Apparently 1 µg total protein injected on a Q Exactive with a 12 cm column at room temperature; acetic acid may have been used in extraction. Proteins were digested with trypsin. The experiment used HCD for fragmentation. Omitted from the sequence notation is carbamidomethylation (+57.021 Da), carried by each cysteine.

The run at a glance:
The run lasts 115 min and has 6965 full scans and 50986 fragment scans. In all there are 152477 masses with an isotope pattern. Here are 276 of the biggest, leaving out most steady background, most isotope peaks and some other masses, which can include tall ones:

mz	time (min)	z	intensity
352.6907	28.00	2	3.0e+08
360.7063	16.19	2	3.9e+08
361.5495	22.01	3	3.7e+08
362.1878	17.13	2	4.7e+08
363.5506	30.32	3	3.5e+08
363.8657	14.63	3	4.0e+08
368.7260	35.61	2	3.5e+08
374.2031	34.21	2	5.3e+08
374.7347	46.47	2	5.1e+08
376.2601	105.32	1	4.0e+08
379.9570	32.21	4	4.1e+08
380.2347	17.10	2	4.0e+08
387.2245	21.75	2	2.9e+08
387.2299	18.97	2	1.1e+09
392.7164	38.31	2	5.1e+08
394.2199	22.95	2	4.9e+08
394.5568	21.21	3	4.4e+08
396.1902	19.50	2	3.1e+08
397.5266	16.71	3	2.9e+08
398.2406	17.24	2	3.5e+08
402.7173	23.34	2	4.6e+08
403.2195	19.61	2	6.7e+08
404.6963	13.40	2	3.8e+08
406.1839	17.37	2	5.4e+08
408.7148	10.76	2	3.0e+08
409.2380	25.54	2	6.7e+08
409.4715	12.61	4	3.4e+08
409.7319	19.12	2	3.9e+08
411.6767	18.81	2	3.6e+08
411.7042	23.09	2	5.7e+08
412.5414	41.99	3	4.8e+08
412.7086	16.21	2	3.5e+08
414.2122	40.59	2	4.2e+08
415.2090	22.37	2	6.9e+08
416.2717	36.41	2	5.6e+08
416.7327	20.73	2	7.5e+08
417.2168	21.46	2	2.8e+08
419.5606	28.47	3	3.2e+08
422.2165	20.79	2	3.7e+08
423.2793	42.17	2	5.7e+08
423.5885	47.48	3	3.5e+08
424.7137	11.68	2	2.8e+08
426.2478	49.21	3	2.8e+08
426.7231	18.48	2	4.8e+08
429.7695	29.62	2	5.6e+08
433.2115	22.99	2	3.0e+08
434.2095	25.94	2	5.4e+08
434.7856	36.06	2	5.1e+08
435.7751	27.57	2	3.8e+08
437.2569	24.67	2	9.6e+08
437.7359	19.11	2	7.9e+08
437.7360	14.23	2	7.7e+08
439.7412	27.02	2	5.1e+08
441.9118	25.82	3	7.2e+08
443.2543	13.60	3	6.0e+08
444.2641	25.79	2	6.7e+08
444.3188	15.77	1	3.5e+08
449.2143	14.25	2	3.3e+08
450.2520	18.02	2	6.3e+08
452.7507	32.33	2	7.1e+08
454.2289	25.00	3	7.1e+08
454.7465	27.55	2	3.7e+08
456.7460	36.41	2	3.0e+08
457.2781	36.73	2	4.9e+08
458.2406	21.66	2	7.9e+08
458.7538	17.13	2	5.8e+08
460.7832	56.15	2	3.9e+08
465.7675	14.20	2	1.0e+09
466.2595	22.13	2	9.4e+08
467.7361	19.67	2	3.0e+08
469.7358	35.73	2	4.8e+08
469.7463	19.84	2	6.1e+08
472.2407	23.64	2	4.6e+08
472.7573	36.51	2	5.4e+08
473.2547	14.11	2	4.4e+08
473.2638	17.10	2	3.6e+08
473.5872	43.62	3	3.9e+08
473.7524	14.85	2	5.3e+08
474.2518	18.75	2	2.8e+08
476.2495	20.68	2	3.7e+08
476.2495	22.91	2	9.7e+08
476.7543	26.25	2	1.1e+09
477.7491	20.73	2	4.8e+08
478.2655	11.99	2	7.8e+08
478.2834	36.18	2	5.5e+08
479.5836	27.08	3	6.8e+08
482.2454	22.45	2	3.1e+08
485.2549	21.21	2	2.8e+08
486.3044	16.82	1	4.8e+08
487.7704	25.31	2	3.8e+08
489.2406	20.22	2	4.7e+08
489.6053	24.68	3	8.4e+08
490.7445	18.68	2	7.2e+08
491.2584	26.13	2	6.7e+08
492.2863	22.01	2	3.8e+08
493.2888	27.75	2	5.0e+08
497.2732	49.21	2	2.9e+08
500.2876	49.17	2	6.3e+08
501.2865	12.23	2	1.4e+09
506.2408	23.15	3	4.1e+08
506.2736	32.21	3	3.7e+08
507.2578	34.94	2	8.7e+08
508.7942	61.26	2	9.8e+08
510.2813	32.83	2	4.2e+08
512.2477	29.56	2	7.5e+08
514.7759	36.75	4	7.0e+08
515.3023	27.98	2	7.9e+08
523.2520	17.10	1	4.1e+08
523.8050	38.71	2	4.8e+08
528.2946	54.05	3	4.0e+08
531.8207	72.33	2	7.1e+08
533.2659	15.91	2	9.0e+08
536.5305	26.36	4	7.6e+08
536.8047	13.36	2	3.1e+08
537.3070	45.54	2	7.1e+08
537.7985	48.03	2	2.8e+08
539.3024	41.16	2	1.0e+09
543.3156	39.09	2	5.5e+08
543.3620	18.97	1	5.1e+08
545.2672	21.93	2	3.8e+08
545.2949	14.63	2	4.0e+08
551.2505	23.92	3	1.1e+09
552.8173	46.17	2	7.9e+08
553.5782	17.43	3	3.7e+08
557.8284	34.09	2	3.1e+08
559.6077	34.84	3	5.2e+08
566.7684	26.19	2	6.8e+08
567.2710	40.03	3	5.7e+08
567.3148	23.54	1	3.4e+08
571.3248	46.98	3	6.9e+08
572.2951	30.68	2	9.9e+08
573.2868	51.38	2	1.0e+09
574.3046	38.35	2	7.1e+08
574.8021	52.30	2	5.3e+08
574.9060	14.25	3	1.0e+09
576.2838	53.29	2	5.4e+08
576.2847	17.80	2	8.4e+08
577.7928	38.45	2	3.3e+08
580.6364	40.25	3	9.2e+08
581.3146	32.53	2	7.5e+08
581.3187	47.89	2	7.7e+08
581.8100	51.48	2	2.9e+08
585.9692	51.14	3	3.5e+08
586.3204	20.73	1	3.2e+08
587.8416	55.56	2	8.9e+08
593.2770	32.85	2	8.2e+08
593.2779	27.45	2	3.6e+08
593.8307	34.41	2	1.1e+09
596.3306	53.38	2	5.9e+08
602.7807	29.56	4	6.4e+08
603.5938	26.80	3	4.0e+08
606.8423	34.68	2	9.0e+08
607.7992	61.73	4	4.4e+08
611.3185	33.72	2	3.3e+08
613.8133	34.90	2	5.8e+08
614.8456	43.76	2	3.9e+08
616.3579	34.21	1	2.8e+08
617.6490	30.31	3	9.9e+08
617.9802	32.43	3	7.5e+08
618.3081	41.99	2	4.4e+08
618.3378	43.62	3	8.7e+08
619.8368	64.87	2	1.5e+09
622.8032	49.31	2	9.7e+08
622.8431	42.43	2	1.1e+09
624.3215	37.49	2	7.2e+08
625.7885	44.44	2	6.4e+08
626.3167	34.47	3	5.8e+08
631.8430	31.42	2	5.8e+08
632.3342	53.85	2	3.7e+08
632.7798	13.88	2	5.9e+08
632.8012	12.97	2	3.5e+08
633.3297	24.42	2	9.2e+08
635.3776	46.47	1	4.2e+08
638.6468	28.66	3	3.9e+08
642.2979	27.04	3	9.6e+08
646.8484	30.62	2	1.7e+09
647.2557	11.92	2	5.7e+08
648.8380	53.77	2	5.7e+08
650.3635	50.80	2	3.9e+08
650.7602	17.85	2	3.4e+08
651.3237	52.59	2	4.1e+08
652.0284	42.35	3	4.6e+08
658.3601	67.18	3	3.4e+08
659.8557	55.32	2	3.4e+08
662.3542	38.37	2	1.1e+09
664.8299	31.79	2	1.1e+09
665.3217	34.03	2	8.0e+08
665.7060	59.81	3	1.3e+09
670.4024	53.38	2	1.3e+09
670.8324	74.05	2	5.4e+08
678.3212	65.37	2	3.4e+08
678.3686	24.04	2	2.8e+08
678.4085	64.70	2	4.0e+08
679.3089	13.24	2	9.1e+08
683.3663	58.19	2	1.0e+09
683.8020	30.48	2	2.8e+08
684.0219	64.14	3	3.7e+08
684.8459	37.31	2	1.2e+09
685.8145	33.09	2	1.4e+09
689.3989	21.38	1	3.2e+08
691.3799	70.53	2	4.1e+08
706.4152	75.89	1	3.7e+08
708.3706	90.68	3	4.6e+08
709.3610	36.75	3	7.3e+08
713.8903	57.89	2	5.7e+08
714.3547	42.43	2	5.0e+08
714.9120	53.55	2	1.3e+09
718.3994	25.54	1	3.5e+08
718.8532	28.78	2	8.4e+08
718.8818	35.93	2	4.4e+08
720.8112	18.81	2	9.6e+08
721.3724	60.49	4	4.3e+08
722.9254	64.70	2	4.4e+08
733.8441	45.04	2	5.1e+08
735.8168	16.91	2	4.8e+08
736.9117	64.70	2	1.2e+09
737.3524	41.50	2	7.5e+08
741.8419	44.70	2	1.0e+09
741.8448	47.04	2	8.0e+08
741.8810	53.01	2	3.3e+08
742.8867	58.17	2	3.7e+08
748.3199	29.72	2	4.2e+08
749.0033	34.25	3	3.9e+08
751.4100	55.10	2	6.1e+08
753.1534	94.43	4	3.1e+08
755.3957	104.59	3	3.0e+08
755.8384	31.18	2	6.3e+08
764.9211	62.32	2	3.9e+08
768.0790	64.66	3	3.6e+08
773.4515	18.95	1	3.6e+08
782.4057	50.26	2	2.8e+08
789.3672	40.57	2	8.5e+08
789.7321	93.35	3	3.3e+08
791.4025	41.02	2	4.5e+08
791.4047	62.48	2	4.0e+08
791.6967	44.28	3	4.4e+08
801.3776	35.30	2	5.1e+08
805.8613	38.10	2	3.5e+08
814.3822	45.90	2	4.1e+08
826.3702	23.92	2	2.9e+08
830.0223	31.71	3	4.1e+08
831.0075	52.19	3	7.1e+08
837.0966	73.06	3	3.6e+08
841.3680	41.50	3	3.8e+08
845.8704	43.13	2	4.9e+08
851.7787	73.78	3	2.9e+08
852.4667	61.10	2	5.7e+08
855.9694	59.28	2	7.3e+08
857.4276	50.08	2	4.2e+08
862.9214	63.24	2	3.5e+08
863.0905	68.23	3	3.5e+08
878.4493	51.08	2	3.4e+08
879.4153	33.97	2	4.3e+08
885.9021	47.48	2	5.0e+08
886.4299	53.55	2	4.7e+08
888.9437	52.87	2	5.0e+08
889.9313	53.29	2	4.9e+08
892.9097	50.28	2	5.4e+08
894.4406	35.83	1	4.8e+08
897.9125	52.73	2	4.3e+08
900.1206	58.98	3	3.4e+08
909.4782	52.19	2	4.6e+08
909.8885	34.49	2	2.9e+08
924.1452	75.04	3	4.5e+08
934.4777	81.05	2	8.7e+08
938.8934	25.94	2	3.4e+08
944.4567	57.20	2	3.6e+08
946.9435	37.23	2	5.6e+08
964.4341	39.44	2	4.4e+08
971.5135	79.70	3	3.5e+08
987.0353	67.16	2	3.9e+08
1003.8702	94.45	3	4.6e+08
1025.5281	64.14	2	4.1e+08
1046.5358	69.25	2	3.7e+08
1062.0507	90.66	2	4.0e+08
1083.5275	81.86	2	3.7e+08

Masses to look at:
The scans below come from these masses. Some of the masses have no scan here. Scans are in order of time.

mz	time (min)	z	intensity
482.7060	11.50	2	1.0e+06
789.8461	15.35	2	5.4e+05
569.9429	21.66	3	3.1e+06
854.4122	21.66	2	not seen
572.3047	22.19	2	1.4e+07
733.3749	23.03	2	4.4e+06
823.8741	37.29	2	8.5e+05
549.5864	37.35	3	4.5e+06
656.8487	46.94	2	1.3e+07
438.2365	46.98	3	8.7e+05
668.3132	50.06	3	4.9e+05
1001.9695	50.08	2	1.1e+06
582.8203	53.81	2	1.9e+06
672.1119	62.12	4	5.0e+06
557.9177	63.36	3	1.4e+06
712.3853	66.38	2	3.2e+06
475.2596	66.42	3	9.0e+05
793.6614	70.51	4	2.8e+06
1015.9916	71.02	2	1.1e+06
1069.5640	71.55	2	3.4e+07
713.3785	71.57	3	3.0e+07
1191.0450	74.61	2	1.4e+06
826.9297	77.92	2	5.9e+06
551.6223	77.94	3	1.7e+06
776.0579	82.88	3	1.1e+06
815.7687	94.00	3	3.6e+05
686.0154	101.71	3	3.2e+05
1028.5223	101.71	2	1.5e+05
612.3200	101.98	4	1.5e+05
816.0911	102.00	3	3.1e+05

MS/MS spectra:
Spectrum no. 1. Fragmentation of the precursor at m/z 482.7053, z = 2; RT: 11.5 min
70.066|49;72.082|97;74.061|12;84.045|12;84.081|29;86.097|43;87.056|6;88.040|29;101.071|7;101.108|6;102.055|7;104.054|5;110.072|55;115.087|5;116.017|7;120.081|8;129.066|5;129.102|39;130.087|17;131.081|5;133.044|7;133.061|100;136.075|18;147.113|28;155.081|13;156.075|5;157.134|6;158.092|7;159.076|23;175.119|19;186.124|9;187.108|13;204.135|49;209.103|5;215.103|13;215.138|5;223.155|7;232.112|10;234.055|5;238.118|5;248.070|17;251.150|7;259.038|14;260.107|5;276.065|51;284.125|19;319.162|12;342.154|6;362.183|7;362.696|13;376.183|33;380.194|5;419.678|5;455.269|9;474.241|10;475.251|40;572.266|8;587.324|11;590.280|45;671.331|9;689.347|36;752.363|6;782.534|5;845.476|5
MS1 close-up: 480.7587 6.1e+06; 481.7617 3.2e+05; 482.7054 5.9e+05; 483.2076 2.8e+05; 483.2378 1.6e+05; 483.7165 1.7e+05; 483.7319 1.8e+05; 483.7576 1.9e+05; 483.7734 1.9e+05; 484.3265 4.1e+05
Fragment matches: 147.113 [y1], 204.135 [y2], 319.162 [y3], 376.183 [y4], 475.251 [y5], 590.280 [y6], 689.347 [y7], 276.065 [b2], 129.102 [y1-18], 130.087 [y1-17], 186.124 [y2-18], 187.108 [y2-17], 572.266 [y6-18], 671.331 [y7-18], 88.040 [a1], 248.070 [a2], 215.103 [int. VD], 232.112 [int. CV-28], 260.107 [int. CV], 72.082 [imm V], 84.081 [imm K-17], 101.108 [imm K], 133.044 [imm C(cam)]
Match: DCVDVGDGK
Chance of being right: 99%
Runners-up: none in contention

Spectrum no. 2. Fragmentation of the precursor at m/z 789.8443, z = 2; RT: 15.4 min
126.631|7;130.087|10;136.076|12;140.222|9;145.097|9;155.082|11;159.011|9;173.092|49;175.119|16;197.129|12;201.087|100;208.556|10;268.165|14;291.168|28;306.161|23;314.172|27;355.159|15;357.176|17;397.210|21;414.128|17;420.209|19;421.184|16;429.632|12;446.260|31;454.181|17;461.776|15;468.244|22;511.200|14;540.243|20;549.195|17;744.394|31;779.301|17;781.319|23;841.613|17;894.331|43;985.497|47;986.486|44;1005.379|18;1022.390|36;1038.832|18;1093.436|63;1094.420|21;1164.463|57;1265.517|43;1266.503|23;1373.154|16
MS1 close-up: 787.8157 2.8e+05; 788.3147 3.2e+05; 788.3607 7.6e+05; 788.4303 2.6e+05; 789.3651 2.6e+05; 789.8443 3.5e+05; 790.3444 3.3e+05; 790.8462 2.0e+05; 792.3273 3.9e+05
Fragment matches: 291.168 [y3], 420.209 [y4], 779.301 [y7], 894.331 [y8], 1022.390 [y9], 1093.436 [y10], 1164.463 [y11], 1265.517 [y12], 201.087 [b2], 314.172 [b3], 130.087 [y1-17], 397.210 [b4-18], 468.244 [b5-18], 173.092 [a2], 781.319 [parent-17^2]
Match: AELTAAQDEDDEGSK
Chance of being right: 99%
Runners-up: none in contention

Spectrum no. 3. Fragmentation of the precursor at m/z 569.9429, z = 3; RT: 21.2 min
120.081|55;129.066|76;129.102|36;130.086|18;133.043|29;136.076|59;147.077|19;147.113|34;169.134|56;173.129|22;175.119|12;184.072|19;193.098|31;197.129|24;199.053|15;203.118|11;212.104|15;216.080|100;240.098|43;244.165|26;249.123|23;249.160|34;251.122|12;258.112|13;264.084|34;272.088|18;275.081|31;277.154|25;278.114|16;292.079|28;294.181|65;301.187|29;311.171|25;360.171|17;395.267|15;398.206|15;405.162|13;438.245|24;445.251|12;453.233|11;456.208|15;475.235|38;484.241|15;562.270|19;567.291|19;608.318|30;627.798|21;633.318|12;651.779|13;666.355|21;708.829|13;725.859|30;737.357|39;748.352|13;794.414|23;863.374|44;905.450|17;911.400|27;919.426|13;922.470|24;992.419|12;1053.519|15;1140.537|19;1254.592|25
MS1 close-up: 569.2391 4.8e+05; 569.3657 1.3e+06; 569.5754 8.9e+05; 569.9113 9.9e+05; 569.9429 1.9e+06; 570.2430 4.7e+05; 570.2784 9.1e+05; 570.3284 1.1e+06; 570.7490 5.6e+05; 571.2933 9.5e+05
Fragment matches: 147.113 [y1], 244.165 [y2], 301.187 [y3], 438.245 [y4], 567.291 [y5], 666.355 [y6], 794.414 [y7], 922.470 [y8], 1053.519 [y9], 1140.537 [y10], 1254.592 [y11], 627.798 [y11^2], 725.859 [y13^2], 484.241 [y13^3], 258.112 [b2], 129.102 [y1-18], 130.086 [y1-17], 905.450 [y8-17], 453.233 [y8-17^2], 562.270 [y10-17^2], 240.098 [b2-18], 311.171 [int. PVN], 398.206 [int. PVNS]
Match: EQPVNSMQQVEHGPK
Chance of being right: 99%
Runners-up: none in contention

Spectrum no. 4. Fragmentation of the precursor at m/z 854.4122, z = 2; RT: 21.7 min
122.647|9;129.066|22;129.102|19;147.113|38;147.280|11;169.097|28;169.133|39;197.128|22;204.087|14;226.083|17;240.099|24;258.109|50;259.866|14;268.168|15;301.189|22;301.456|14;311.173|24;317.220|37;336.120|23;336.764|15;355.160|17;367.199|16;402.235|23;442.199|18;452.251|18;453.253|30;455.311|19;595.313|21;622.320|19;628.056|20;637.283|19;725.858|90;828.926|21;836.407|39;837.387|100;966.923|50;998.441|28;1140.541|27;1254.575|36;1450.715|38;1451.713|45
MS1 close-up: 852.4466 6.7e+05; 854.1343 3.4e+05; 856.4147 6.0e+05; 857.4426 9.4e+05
The same neutral mass as scan 3, in a different charge state and at about the same time. The peaks in common include that scan's b2, y1, y3, y10, y11 and y13^2.
Fragment matches: 147.113 [y1], 301.189 [y3], 1140.541 [y10], 1254.575 [y11], 1450.715 [y13], 725.858 [y13^2], 258.109 [b2], 355.160 [b3], 129.102 [y1-18], 240.099 [b2-18], 637.283 [b6-18], 311.173 [int. PVN], 1451.713 [y13 isotope]
Match: EQPVNSMQQVEHGPK
Chance of being right: 90%
Runners-up: none in contention

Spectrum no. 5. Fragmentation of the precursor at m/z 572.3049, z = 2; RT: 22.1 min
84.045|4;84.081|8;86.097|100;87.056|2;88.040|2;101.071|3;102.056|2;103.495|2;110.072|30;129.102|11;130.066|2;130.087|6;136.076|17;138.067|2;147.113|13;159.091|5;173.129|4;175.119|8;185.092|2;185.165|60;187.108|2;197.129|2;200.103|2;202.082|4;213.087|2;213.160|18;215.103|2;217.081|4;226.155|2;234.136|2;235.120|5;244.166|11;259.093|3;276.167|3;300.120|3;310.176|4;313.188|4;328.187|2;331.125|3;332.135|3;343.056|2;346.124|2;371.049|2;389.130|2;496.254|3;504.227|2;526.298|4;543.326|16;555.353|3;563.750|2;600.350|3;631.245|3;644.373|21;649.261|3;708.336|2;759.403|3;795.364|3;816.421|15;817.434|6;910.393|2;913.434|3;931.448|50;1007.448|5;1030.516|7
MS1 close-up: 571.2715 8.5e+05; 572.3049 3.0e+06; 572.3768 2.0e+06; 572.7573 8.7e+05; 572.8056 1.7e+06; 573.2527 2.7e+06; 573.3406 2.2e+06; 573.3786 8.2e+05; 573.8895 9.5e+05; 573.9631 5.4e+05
Fragment matches: 175.119 [y1], 276.167 [y2], 543.326 [y5], 644.373 [y6], 759.403 [y7], 816.421 [y8], 931.448 [y9], 1030.516 [y10], 213.160 [b2], 328.187 [b3], 526.298 [y5-17], 913.434 [y9-18], 310.176 [b3-18], 185.165 [a2], 187.108 [int. VD-28], 215.103 [int. VD], 217.081 [int. DT], 389.130 [int. DGDT], 86.097 [imm L/I], 88.040 [imm D]
Match: IVDGDTPGITR
Chance of being right: 99%
Runners-up: none in contention

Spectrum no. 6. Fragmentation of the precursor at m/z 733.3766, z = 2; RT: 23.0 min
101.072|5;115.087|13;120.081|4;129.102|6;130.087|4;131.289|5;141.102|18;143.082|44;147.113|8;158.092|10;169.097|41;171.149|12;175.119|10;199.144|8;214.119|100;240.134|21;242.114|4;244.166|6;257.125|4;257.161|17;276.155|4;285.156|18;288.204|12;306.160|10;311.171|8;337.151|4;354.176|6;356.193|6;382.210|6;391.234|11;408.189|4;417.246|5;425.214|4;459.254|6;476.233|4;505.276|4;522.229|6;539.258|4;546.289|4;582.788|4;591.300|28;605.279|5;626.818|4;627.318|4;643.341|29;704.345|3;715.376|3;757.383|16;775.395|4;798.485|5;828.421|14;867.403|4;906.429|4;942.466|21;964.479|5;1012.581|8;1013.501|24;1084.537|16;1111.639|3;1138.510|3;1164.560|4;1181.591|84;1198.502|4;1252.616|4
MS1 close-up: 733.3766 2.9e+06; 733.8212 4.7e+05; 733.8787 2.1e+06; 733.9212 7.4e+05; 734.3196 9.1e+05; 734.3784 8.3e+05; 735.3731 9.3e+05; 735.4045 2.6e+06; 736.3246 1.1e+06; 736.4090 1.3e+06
Fragment matches: 175.119 [y1], 288.204 [y2], 417.246 [y3], 546.289 [y4], 643.341 [y5], 757.383 [y6], 828.421 [y7], 942.466 [y8], 1013.501 [y9], 1084.537 [y10], 1181.591 [y11], 591.300 [y11^2], 626.818 [y12^2], 143.082 [b2], 214.119 [b3], 285.156 [b4], 382.210 [b5], 158.092 [y1-17], 1164.560 [y11-17], 582.788 [y11-17^2], 115.087 [a2], 257.161 [a4], 141.102 [int. AP-28], 169.097 [int. AP], 240.134 [int. AAP], 257.125 [int. AAN], 311.171 [int. AAAP], 354.176 [int. PAAN], 425.214 [int. PAANA], 539.258 [int. PAANAN], 627.318 [y12^2 isotope]
Match: AAAAPAANANPEELR
Chance of being right: 99%
Runners-up: none in contention

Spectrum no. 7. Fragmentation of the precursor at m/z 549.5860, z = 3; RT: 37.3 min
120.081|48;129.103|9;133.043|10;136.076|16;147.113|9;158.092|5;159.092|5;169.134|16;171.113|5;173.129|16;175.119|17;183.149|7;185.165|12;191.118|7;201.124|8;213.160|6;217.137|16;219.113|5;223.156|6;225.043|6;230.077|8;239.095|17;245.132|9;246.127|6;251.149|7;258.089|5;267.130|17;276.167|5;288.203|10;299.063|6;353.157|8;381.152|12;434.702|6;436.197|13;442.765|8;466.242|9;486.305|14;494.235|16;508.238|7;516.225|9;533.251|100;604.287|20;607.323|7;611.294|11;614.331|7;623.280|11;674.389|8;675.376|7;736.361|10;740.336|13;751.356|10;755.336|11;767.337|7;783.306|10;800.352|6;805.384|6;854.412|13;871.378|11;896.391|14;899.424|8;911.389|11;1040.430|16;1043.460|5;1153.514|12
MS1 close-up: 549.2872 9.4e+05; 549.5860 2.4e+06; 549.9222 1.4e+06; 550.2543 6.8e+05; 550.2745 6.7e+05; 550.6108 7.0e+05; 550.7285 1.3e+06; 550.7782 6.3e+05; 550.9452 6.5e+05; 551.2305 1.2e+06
Fragment matches: 175.119 [y1], 276.167 [y2], 436.197 [y3], 533.251 [y4], 267.130 [y4^2], 604.287 [y5], 751.356 [y6], 911.389 [y7], 1040.430 [y8], 1153.514 [y9], 767.337 [y13^2], 171.113 [b2], 494.235 [b5], 607.323 [b6], 736.361 [b7], 896.391 [b8], 1043.460 [b9], 158.092 [y1-17], 516.225 [y4-17], 466.242 [a5], 191.118 [int. FA-28], 219.113 [int. FA], 223.156 [int. HL-28], 251.149 [int. HL], 258.089 [int. PC], 381.152 [int. GDAH], 120.081 [imm F], 133.043 [imm C(cam)]
Match: IGDAHLECFAPCTR
Chance of being right: 99%
Runners-up: none in contention

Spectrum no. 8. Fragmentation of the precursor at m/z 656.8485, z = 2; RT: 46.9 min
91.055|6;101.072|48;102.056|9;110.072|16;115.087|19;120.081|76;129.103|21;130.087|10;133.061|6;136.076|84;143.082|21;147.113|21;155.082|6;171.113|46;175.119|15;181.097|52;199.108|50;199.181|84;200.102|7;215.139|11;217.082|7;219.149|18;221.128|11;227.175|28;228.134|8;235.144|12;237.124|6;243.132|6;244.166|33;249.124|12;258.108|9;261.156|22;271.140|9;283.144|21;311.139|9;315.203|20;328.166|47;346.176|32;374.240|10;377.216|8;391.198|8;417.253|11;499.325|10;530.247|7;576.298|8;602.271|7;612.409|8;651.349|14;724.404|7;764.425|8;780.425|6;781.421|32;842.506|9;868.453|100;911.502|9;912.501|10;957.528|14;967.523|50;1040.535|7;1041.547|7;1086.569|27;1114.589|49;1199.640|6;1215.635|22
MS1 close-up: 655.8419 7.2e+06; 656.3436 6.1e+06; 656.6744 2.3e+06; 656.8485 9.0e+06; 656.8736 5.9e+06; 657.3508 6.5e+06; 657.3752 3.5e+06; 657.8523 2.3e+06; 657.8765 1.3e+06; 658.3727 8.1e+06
Fragment matches: 175.119 [y1], 377.216 [y3], 724.404 [y6], 781.421 [y7], 868.453 [y8], 967.523 [y9], 1114.589 [y10], 1215.635 [y11], 199.108 [b2], 346.176 [b3], 181.097 [b2-18], 328.166 [b3-18], 171.113 [a2], 215.139 [int. IT], 221.128 [int. TF-28], 249.124 [int. TF], 391.198 [int. FVSG], 120.081 [imm F]
Match: PTFVSGSFITTR
Chance of being right: 99%
Runners-up: none in contention

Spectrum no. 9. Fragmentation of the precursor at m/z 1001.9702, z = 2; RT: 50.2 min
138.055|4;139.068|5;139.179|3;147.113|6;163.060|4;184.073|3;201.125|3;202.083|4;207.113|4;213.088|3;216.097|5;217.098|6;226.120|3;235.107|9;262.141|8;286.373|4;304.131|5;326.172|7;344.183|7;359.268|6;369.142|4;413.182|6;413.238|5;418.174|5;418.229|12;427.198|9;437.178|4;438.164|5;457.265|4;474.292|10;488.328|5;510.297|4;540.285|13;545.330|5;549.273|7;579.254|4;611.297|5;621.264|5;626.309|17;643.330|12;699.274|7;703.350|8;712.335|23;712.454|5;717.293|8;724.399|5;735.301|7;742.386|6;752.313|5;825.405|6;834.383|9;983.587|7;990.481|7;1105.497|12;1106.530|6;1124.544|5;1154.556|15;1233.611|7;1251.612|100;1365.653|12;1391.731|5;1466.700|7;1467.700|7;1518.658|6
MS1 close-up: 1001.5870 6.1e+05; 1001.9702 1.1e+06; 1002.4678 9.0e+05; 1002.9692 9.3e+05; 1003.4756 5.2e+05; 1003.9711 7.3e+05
Fragment matches: 147.113 [y1], 262.141 [y2], 418.229 [y4], 549.273 [y5], 712.335 [y6], 1154.556 [y10], 1251.612 [y11], 626.309 [y11^2], 1365.653 [y12], 1466.700 [y13], 235.107 [b2], 752.313 [b7], 344.183 [y3-17], 1233.611 [y11-18], 217.098 [b2-18], 304.131 [b3-18], 418.174 [b4-18], 735.301 [b7-17], 207.113 [a2], 184.073 [int. SN-18], 202.083 [int. SN], 216.097 [int. NT], 427.198 [int. PPTM], 540.285 [int. PPTMI], 703.350 [int. PPTMIY], 1467.700 [y13 isotope]
Match: FSSNTTNPPTMIYMGVDK
Chance of being right: 99%
Runners-up: none in contention

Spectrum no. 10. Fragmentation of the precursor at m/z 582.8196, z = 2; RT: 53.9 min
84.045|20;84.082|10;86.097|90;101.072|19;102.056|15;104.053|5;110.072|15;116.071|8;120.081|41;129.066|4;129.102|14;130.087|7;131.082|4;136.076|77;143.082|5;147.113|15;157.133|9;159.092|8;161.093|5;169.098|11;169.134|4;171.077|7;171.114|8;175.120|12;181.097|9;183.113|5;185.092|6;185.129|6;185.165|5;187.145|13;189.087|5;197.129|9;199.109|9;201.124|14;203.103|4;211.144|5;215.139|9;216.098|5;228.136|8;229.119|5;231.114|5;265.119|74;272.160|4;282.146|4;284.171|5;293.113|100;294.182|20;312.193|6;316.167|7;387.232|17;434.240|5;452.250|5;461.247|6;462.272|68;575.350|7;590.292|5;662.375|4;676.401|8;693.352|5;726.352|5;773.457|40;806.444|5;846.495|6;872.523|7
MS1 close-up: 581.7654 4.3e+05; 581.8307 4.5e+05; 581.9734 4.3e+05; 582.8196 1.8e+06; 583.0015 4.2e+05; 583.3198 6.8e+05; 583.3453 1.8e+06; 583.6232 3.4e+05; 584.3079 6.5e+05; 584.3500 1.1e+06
Fragment matches: 147.113 [y1], 294.182 [y2], 462.272 [y4], 575.350 [y5], 676.401 [y6], 773.457 [y7], 387.232 [y7^2], 872.523 [y8], 293.113 [b2], 129.102 [y1-18], 130.087 [y1-17], 265.119 [a2], 169.098 [int. PA], 169.134 [int. VP-28], 171.114 [int. PT-28], 181.097 [int. PT-18], 187.145 [int. TI-28], 197.129 [int. VP], 199.109 [int. PT], 201.124 [int. EV-28], 211.144 [int. IP], 215.139 [int. TI], 229.119 [int. EV], 312.193 [int. PTI], 316.167 [int. PAF], 84.045 [imm E-18], 84.082 [imm K-17], 86.097 [imm L/I], 102.056 [imm E], 120.081 [imm F], 136.076 [imm Y]
Match: YEVPTIPAFK
Chance of being right: 99%
Runners-up: none in contention

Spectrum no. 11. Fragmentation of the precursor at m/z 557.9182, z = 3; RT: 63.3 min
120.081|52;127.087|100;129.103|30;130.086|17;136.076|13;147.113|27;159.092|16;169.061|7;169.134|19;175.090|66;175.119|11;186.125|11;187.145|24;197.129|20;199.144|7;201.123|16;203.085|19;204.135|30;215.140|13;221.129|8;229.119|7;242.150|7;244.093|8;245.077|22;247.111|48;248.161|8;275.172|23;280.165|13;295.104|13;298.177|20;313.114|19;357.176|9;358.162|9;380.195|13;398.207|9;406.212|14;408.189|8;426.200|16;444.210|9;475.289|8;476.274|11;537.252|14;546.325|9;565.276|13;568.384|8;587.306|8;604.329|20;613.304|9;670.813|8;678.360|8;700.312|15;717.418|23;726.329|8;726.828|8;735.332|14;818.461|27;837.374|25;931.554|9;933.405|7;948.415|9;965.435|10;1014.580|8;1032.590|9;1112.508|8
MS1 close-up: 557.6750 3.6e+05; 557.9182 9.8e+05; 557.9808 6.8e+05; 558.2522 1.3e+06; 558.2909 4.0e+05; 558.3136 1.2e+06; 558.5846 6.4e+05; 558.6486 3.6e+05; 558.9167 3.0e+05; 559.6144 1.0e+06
Fragment matches: 147.113 [y1], 204.135 [y2], 275.172 [y3], 406.212 [y4], 537.252 [y5], 700.312 [y6], 837.374 [y7], 965.435 [y8], 1112.508 [y9], 613.304 [y10^2], 670.813 [y11^2], 735.332 [y12^2], 203.085 [b2], 129.103 [y1-18], 130.086 [y1-17], 186.125 [y2-18], 948.415 [y8-17], 726.329 [y12-18^2], 175.090 [a2], 358.162 [int. EDL], 120.081 [imm F], 136.076 [imm Y], 726.828 [y12-18^2 isotope]
Match: AMEDLFQHYMMAGK
Chance of being right: 99%
Runners-up: none in contention

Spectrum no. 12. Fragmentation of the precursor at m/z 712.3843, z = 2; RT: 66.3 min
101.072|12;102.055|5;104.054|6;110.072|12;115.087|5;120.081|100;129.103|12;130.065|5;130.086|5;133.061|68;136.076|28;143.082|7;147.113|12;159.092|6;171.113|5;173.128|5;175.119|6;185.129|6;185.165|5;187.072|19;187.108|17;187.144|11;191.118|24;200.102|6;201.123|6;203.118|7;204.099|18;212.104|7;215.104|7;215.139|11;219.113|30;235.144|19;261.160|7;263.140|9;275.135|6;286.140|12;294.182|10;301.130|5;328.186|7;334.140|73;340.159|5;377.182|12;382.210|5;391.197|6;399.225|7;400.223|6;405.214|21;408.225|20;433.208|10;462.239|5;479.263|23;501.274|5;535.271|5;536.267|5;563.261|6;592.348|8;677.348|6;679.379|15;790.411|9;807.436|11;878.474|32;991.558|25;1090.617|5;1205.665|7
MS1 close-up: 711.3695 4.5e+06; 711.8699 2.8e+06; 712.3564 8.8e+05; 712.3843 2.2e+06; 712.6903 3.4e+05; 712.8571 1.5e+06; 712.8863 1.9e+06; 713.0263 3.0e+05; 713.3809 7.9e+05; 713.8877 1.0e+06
Fragment matches: 147.113 [y1], 294.182 [y2], 408.225 [y3], 479.263 [y4], 592.348 [y5], 679.379 [y6], 807.436 [y7], 878.474 [y8], 991.558 [y9], 1090.617 [y10], 1205.665 [y11], 219.113 [b2], 334.140 [b3], 433.208 [b4], 129.103 [y1-18], 130.086 [y1-17], 391.197 [y3-17], 462.239 [y4-17], 790.411 [y7-17], 191.118 [a2], 405.214 [a4], 173.128 [int. SI-28], 185.129 [int. LA], 187.072 [int. AD], 187.108 [int. DV-28], 200.102 [int. AQ], 201.123 [int. SI], 215.104 [int. DV], 286.140 [int. ADV], 328.186 [int. DVL], 399.225 [int. ADVL], 101.072 [imm Q], 120.081 [imm F]
Match: FADVLAQSIANFK
Chance of being right: 99%
Runners-up: none in contention

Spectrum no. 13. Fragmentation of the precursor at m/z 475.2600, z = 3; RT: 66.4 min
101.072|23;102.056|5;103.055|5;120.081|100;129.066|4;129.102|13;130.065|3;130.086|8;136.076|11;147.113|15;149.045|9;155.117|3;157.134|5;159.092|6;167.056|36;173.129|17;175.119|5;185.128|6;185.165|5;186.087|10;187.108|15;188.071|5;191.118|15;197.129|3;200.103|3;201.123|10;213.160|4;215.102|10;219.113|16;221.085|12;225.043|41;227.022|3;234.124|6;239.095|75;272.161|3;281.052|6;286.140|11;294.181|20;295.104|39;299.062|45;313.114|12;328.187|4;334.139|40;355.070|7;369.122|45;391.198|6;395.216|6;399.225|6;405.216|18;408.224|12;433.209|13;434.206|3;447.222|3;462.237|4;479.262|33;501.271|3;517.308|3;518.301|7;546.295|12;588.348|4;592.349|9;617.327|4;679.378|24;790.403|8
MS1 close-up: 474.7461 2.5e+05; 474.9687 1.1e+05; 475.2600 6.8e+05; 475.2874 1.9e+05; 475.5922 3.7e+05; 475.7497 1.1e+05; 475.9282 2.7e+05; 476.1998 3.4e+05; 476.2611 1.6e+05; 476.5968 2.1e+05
The same neutral mass as scan 12, in a different charge state and at about the same time. The peaks in common include scan 12's b3, b4, y1, y2, y3, y4, y5 and y6.
Fragment matches: 147.113 [y1], 294.181 [y2], 408.224 [y3], 479.262 [y4], 592.349 [y5], 679.378 [y6], 219.113 [b2], 334.139 [b3], 433.209 [b4], 546.295 [b5], 617.327 [b6], 129.102 [y1-18], 130.086 [y1-17], 391.198 [y3-17], 462.237 [y4-17], 790.403 [y7-17], 395.216 [y7-18^2], 191.118 [a2], 405.216 [a4], 518.301 [a5], 272.161 [int. SIA], 286.140 [int. ADV], 328.187 [int. DVL], 399.225 [int. ADVL], 101.072 [imm Q], 120.081 [imm F]
Match: FADVLAQSIANFK
Chance of being right: 99%
Runners-up: none in contention

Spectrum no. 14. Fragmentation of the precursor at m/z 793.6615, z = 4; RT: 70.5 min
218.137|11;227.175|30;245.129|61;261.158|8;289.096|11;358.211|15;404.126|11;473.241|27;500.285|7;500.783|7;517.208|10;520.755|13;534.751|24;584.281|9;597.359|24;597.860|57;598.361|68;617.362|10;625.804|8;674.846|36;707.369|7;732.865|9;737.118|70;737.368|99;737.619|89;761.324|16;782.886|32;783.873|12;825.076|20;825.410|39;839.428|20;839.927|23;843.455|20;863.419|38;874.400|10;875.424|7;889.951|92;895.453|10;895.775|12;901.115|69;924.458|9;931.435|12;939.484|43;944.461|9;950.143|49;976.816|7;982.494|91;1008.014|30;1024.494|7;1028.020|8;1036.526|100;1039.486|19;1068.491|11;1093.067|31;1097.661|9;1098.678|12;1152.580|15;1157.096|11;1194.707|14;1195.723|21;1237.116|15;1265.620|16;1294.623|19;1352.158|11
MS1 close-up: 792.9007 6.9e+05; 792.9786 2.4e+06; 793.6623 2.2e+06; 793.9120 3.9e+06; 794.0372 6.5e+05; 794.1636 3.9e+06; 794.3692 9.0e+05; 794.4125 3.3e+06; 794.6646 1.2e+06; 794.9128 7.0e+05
Fragment matches: 617.362 [y5], 843.455 [y7], 500.285 [y8^2], 674.846 [y11^2], 782.886 [y13^2], 839.428 [y14^2], 889.951 [y15^2], 939.484 [y16^2], 1008.014 [y17^2], 1036.526 [y18^2], 1093.067 [y19^2], 1157.096 [y20^2], 1237.116 [y21^2], 825.076 [y21^3], 1294.623 [y22^2], 863.419 [y22^3], 901.115 [y23^3], 950.143 [y24^3], 982.494 [y25^3], 737.118 [y25^4], 227.175 [b2], 1028.020 [y18-17^2], 245.129 [int. PF], 261.158 [int. FL], 289.096 [int. CQ], 358.211 [int. IPF], 404.126 [int. DCQ], 473.241 [int. PFLD], 517.208 [int. LDCQ], 500.783 [y8^2 isotope], 737.368 [y25^4 isotope], 737.619 [y25^4 2nd isotope], 825.410 [y21^3 isotope], 839.927 [y14^2 isotope]
Match: IIPFLDCQIGHVTLSEGYERPELTLDR
Chance of being right: 99%
Runners-up: none in contention

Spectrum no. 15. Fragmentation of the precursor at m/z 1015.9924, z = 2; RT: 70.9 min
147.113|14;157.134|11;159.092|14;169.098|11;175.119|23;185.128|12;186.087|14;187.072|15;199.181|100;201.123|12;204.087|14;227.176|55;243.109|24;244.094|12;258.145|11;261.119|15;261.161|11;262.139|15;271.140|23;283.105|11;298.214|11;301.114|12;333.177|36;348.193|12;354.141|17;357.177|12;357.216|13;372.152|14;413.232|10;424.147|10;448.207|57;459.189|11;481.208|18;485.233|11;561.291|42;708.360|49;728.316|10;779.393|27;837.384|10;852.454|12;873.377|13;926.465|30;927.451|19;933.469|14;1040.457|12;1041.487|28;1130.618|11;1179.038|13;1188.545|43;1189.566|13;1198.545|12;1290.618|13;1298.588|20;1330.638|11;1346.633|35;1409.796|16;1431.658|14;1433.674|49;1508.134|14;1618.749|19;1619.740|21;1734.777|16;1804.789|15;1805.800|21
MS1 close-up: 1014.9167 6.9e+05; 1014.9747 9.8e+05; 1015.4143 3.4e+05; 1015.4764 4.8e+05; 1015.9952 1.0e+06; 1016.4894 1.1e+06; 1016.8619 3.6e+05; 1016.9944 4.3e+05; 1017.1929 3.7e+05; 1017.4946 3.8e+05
Fragment matches: 147.113 [y1], 262.139 [y2], 333.177 [y3], 448.207 [y4], 561.291 [y5], 708.360 [y6], 779.393 [y7], 926.465 [y8], 1041.487 [y9], 1188.545 [y10], 1346.633 [y12], 1433.674 [y13], 1618.749 [y15], 1804.789 [y17], 227.176 [b2], 298.214 [b3], 413.232 [b4], 199.181 [a2], 157.134 [int. IA-28], 185.128 [int. IA], 186.087 [int. GQ], 187.072 [int. AD], 244.094 [int. ADG], 261.161 [int. FI], 301.114 [int. DGQ], 357.177 [int. IADG], 372.152 [int. ADGQ], 481.208 [int. FDFA], 1619.740 [y15 isotope], 1805.800 [y17 isotope]
Match: LIADGQSGTFDFAFIDADK
Chance of being right: 99%
Runners-up: none in contention

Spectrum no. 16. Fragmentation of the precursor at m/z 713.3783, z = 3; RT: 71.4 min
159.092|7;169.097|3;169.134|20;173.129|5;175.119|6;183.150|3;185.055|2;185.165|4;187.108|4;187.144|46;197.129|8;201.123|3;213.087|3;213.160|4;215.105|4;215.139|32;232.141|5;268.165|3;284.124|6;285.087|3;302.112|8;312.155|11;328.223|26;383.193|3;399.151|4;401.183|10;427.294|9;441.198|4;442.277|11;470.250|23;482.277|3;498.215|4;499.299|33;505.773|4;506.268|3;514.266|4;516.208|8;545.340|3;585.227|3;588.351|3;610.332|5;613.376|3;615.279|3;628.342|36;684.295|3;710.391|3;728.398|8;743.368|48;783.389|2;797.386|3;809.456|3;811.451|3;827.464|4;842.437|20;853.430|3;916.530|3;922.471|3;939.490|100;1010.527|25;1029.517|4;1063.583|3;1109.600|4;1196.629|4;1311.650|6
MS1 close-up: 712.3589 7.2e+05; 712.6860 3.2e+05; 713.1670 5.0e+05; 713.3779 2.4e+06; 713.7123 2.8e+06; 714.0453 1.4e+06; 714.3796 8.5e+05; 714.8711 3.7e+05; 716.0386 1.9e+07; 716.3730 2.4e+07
Fragment matches: 175.119 [y1], 232.141 [y2], 442.277 [y4], 499.299 [y5], 628.342 [y6], 743.368 [y7], 842.437 [y8], 939.490 [y9], 470.250 [y9^2], 1010.527 [y10], 505.773 [y10^2], 1109.600 [y11], 1196.629 [y12], 1311.650 [y13], 215.139 [b2], 328.223 [b3], 427.294 [b4], 613.376 [b5], 728.398 [b6], 827.464 [b7], 1029.517 [b9], 482.277 [y5-17], 610.332 [y6-18], 922.471 [y9-17], 197.129 [b2-18], 710.391 [b6-18], 809.456 [b7-18], 187.144 [a2], 169.097 [int. AP], 185.165 [int. LV-28], 187.108 [int. SV], 213.160 [int. LV], 215.105 [int. DV], 268.165 [int. VAP], 284.124 [int. EGP], 302.112 [int. WD], 312.155 [int. PVD], 383.193 [int. APVD], 399.151 [int. DEGP], 401.183 [int. VWD], 441.198 [int. PVDE], 514.266 [int. LVWD], 516.208 [int. WDVD], 159.092 [imm W]
Match: TILVWDVDSVAPVDEGPIGR
Chance of being right: 99%
Runners-up: none in contention

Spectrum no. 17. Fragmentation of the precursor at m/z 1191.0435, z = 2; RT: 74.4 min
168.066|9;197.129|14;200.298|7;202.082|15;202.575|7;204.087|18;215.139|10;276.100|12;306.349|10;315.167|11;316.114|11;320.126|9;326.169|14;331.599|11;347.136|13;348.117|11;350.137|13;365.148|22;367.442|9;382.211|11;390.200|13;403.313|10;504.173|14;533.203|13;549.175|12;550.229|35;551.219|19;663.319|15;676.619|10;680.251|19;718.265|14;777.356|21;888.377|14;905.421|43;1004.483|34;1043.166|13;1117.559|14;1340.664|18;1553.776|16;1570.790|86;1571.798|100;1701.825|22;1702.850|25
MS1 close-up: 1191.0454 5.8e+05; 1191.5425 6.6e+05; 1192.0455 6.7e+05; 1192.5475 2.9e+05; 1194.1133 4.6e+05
Fragment matches: 390.200 [y3], 550.229 [y4], 663.319 [y5], 777.356 [y6], 905.421 [y7], 1004.483 [y8], 1117.559 [y9], 1570.790 [y13], 1701.825 [y14], 202.082 [b2], 365.148 [b3], 551.219 [b5], 680.251 [b6], 888.377 [y7-17], 1553.776 [y13-17], 347.136 [b3-18], 348.117 [b3-17], 533.203 [b5-18], 197.129 [int. PV], 316.114 [int. GEE], 326.169 [int. PVE], 350.137 [int. YGE], 1571.798 [y13 isotope]
Match: NSYGEEMPVEQLVQNLCNEK
Chance of being right: 99%
Runners-up: none in contention

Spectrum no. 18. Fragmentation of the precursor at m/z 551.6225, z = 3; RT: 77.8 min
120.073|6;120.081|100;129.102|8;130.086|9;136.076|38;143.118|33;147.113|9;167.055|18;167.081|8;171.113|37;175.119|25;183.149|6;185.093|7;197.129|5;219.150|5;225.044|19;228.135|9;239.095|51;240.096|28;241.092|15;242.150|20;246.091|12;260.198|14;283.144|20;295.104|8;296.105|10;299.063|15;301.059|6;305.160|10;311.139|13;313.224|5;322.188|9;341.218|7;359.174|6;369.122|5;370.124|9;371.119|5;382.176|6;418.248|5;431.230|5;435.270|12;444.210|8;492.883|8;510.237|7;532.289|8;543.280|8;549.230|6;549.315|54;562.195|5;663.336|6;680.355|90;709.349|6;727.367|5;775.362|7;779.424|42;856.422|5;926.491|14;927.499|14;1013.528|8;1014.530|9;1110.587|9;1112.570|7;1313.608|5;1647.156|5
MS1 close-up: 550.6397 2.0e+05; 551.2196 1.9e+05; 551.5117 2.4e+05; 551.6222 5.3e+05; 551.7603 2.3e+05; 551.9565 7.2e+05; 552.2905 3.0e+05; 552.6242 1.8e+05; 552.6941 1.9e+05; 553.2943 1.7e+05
Fragment matches: 175.119 [y1], 322.188 [y2], 435.270 [y3], 549.315 [y4], 680.355 [y5], 779.424 [y6], 926.491 [y7], 1013.528 [y8], 1110.587 [y9], 171.113 [b2], 242.150 [b3], 341.218 [b4], 543.280 [b6], 727.367 [b8], 305.160 [y2-17], 418.248 [y3-17], 532.289 [y4-17], 663.336 [y5-17], 709.349 [b8-18], 856.422 [b9-18], 143.118 [a2], 313.224 [a4], 167.081 [int. SP-18], 185.093 [int. SP], 228.135 [int. NL], 246.091 [int. MN], 359.174 [int. MNL], 431.230 [int. PSFV], 120.081 [imm F], 927.499 [y7 isotope], 1014.530 [y8 isotope]
Match: VAAVDSPSFVMNLFR
Chance of being right: 99%
Runners-up: none in contention

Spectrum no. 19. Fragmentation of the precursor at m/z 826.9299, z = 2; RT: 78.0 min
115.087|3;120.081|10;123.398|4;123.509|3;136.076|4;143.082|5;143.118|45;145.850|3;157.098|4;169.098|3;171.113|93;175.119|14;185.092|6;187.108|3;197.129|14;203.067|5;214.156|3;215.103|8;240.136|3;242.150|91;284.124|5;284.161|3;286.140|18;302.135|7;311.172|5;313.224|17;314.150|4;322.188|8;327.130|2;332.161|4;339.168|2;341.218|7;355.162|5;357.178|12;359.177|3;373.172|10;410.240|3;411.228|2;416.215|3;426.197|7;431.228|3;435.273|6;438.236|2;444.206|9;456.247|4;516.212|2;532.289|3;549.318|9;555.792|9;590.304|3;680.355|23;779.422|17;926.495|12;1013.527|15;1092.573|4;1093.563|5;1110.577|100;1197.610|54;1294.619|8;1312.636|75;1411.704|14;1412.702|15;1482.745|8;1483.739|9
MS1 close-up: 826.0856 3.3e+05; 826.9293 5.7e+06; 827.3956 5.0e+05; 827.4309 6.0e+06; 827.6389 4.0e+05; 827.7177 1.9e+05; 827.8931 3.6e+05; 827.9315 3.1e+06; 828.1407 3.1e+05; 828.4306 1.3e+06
The same neutral mass as scan 18, at another charge and at about the same time. Shared peaks include that scan's y2, y3, y4, y5, y6, y7, y8 and y9.
Fragment matches: 175.119 [y1], 322.188 [y2], 435.273 [y3], 549.318 [y4], 680.355 [y5], 779.422 [y6], 926.495 [y7], 1013.527 [y8], 1110.577 [y9], 555.792 [y9^2], 1197.610 [y10], 1312.636 [y11], 1411.704 [y12], 1482.745 [y13], 171.113 [b2], 242.150 [b3], 341.218 [b4], 456.247 [b5], 532.289 [y4-17], 1092.573 [y9-18], 590.304 [y10-18^2], 1294.619 [y11-18], 438.236 [b5-18], 143.118 [a2], 214.156 [a3], 313.224 [a4], 115.087 [int. AA-28], 143.082 [int. AA], 157.098 [int. SP-28], 185.092 [int. SP], 187.108 [int. VD-28], 203.067 [int. DS], 215.103 [int. VD], 284.124 [int. VDS-18], 286.140 [int. AVD], 302.135 [int. VDS], 314.150 [int. PSF-18], 332.161 [int. PSF], 357.178 [int. AAVD], 359.177 [int. MNL], 373.172 [int. AVDS], 431.228 [int. PSFV], 120.081 [imm F], 1412.702 [y12 isotope], 1483.739 [y13 isotope]
Match: VAAVDSPSFVMNLFR
Chance of being right: 99%
Runners-up: none in contention

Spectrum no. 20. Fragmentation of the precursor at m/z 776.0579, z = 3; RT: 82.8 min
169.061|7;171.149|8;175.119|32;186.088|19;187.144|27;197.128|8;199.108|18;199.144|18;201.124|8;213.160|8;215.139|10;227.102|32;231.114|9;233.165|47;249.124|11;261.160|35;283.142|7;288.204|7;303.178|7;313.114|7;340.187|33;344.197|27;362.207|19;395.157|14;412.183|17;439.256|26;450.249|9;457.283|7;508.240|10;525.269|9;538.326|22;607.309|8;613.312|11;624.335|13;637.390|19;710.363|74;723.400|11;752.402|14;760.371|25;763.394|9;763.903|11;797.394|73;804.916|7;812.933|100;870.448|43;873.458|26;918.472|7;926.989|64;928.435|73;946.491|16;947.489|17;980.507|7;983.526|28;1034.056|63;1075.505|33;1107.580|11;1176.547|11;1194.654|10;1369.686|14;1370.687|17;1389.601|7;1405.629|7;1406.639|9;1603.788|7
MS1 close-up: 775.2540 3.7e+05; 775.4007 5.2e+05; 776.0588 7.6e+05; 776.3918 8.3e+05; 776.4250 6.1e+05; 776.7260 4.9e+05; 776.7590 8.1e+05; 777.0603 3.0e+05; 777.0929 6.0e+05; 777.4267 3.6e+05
Fragment matches: 175.119 [y1], 303.178 [y2], 450.249 [y3], 613.312 [y4], 710.363 [y5], 797.394 [y6], 928.435 [y7], 1075.505 [y8], 1176.547 [y9], 1405.629 [y11], 186.088 [b2], 283.142 [b3], 412.183 [b4], 525.269 [b5], 624.335 [b6], 723.400 [b7], 169.061 [b2-17], 395.157 [b4-17], 508.240 [b5-17], 607.309 [b6-17], 340.187 [int. PEI], 439.256 [int. PEIV], 538.326 [int. PEIVV], 637.390 [int. PEIVVV], 1406.639 [y11 isotope]
Match: ANPEIVVVVDNTFMSPYFQR
Chance of being right: 99%
Runners-up: none in contention

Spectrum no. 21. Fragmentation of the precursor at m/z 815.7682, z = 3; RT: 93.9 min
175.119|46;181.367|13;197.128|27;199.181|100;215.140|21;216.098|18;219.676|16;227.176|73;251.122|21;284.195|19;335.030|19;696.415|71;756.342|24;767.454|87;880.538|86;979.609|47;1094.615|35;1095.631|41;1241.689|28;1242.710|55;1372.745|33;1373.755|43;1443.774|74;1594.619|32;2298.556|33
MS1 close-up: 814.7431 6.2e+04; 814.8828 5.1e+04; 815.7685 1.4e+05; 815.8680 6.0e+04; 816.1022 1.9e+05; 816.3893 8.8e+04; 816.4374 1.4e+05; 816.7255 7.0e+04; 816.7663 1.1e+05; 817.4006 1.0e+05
Fragment matches: 175.119 [y1], 696.415 [y6], 767.454 [y7], 880.538 [y8], 979.609 [y9], 1241.689 [y11], 1372.745 [y12], 1443.774 [y13], 227.176 [b2], 199.181 [a2], 197.128 [int. LT-18], 215.140 [int. LT], 284.195 [int. VLA], 1373.755 [y12 isotope]
Match: LLTSSADNSIAMFDVLAGTLLHR
Chance of being right: 90%
Runners-up: none in contention

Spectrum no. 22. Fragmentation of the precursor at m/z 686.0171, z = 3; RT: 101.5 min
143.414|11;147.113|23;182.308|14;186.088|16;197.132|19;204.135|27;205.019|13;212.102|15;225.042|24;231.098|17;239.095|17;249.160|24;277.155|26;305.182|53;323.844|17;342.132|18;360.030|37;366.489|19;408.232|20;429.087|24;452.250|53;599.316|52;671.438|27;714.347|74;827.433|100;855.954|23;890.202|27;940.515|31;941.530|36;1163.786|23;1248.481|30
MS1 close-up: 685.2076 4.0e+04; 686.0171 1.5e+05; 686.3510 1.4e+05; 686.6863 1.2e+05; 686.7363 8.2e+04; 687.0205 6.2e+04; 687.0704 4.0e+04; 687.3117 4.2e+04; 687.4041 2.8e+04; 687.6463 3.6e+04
Fragment matches: 147.113 [y1], 204.135 [y2], 305.182 [y3], 452.250 [y4], 599.316 [y5], 714.347 [y6], 827.433 [y7], 940.515 [y8], 186.088 [int. QG], 231.098 [int. TE]
Match: GTQGATQLTEEILDFFTGK
Chance of being right: 90%
Runners-up: none in contention

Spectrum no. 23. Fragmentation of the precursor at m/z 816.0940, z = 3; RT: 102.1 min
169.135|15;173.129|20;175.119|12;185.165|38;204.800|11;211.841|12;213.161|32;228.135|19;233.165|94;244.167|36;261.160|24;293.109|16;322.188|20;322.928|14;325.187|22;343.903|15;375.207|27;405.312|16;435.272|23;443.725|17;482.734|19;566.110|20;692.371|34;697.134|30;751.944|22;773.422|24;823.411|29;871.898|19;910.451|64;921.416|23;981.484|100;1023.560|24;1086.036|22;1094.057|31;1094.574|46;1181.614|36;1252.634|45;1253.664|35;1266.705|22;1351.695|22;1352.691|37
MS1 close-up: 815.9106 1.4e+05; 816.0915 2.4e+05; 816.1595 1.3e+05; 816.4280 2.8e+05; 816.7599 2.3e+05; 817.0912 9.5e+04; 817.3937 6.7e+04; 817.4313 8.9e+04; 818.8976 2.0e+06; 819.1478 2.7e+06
Fragment matches: 175.119 [y1], 322.188 [y2], 435.272 [y3], 692.371 [y5], 823.411 [y6], 910.451 [y7], 981.484 [y8], 1094.574 [y9], 1181.614 [y10], 1252.634 [y11], 1351.695 [y12], 261.160 [b2], 375.207 [b3], 1352.691 [b13], 482.734 [b9-18^2], 233.165 [a2], 185.165 [int. LV-28], 213.161 [int. LV], 228.135 [int. LN]
Match: FLNGADLNHLVASLASMEQIFR
Chance of being right: 99%
Runners-up: none in contention

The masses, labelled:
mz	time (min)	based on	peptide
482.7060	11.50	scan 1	DCVDVGDGK
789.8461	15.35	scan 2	AELTAAQDEDDEGSK
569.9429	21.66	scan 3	EQPVNSMQQVEHGPK
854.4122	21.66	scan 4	EQPVNSMQQVEHGPK
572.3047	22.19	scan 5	IVDGDTPGITR
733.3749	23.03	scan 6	AAAAPAANANPEELR
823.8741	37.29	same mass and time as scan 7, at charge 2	IGDAHLECFAPCTR
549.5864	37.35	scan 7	IGDAHLECFAPCTR
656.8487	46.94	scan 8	PTFVSGSFITTR
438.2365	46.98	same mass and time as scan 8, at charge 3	PTFVSGSFITTR
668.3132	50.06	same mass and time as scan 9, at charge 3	FSSNTTNPPTMIYMGVDK
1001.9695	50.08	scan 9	FSSNTTNPPTMIYMGVDK
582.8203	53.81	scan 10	YEVPTIPAFK
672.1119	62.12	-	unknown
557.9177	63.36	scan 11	AMEDLFQHYMMAGK
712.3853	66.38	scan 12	FADVLAQSIANFK
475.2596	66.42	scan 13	FADVLAQSIANFK
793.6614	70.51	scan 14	IIPFLDCQIGHVTLSEGYERPELTLDR
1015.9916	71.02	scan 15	LIADGQSGTFDFAFIDADK
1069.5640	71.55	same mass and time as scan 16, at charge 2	TILVWDVDSVAPVDEGPIGR
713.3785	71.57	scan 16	TILVWDVDSVAPVDEGPIGR
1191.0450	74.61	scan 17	NSYGEEMPVEQLVQNLCNEK
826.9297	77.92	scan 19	VAAVDSPSFVMNLFR
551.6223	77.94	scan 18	VAAVDSPSFVMNLFR
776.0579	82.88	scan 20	ANPEIVVVVDNTFMSPYFQR
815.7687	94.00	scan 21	LLTSSADNSIAMFDVLAGTLLHR
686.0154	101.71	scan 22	GTQGATQLTEEILDFFTGK
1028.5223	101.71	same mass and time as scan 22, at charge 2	GTQGATQLTEEILDFFTGK
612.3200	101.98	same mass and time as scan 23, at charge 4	FLNGADLNHLVASLASMEQIFR
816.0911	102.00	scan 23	FLNGADLNHLVASLASMEQIFR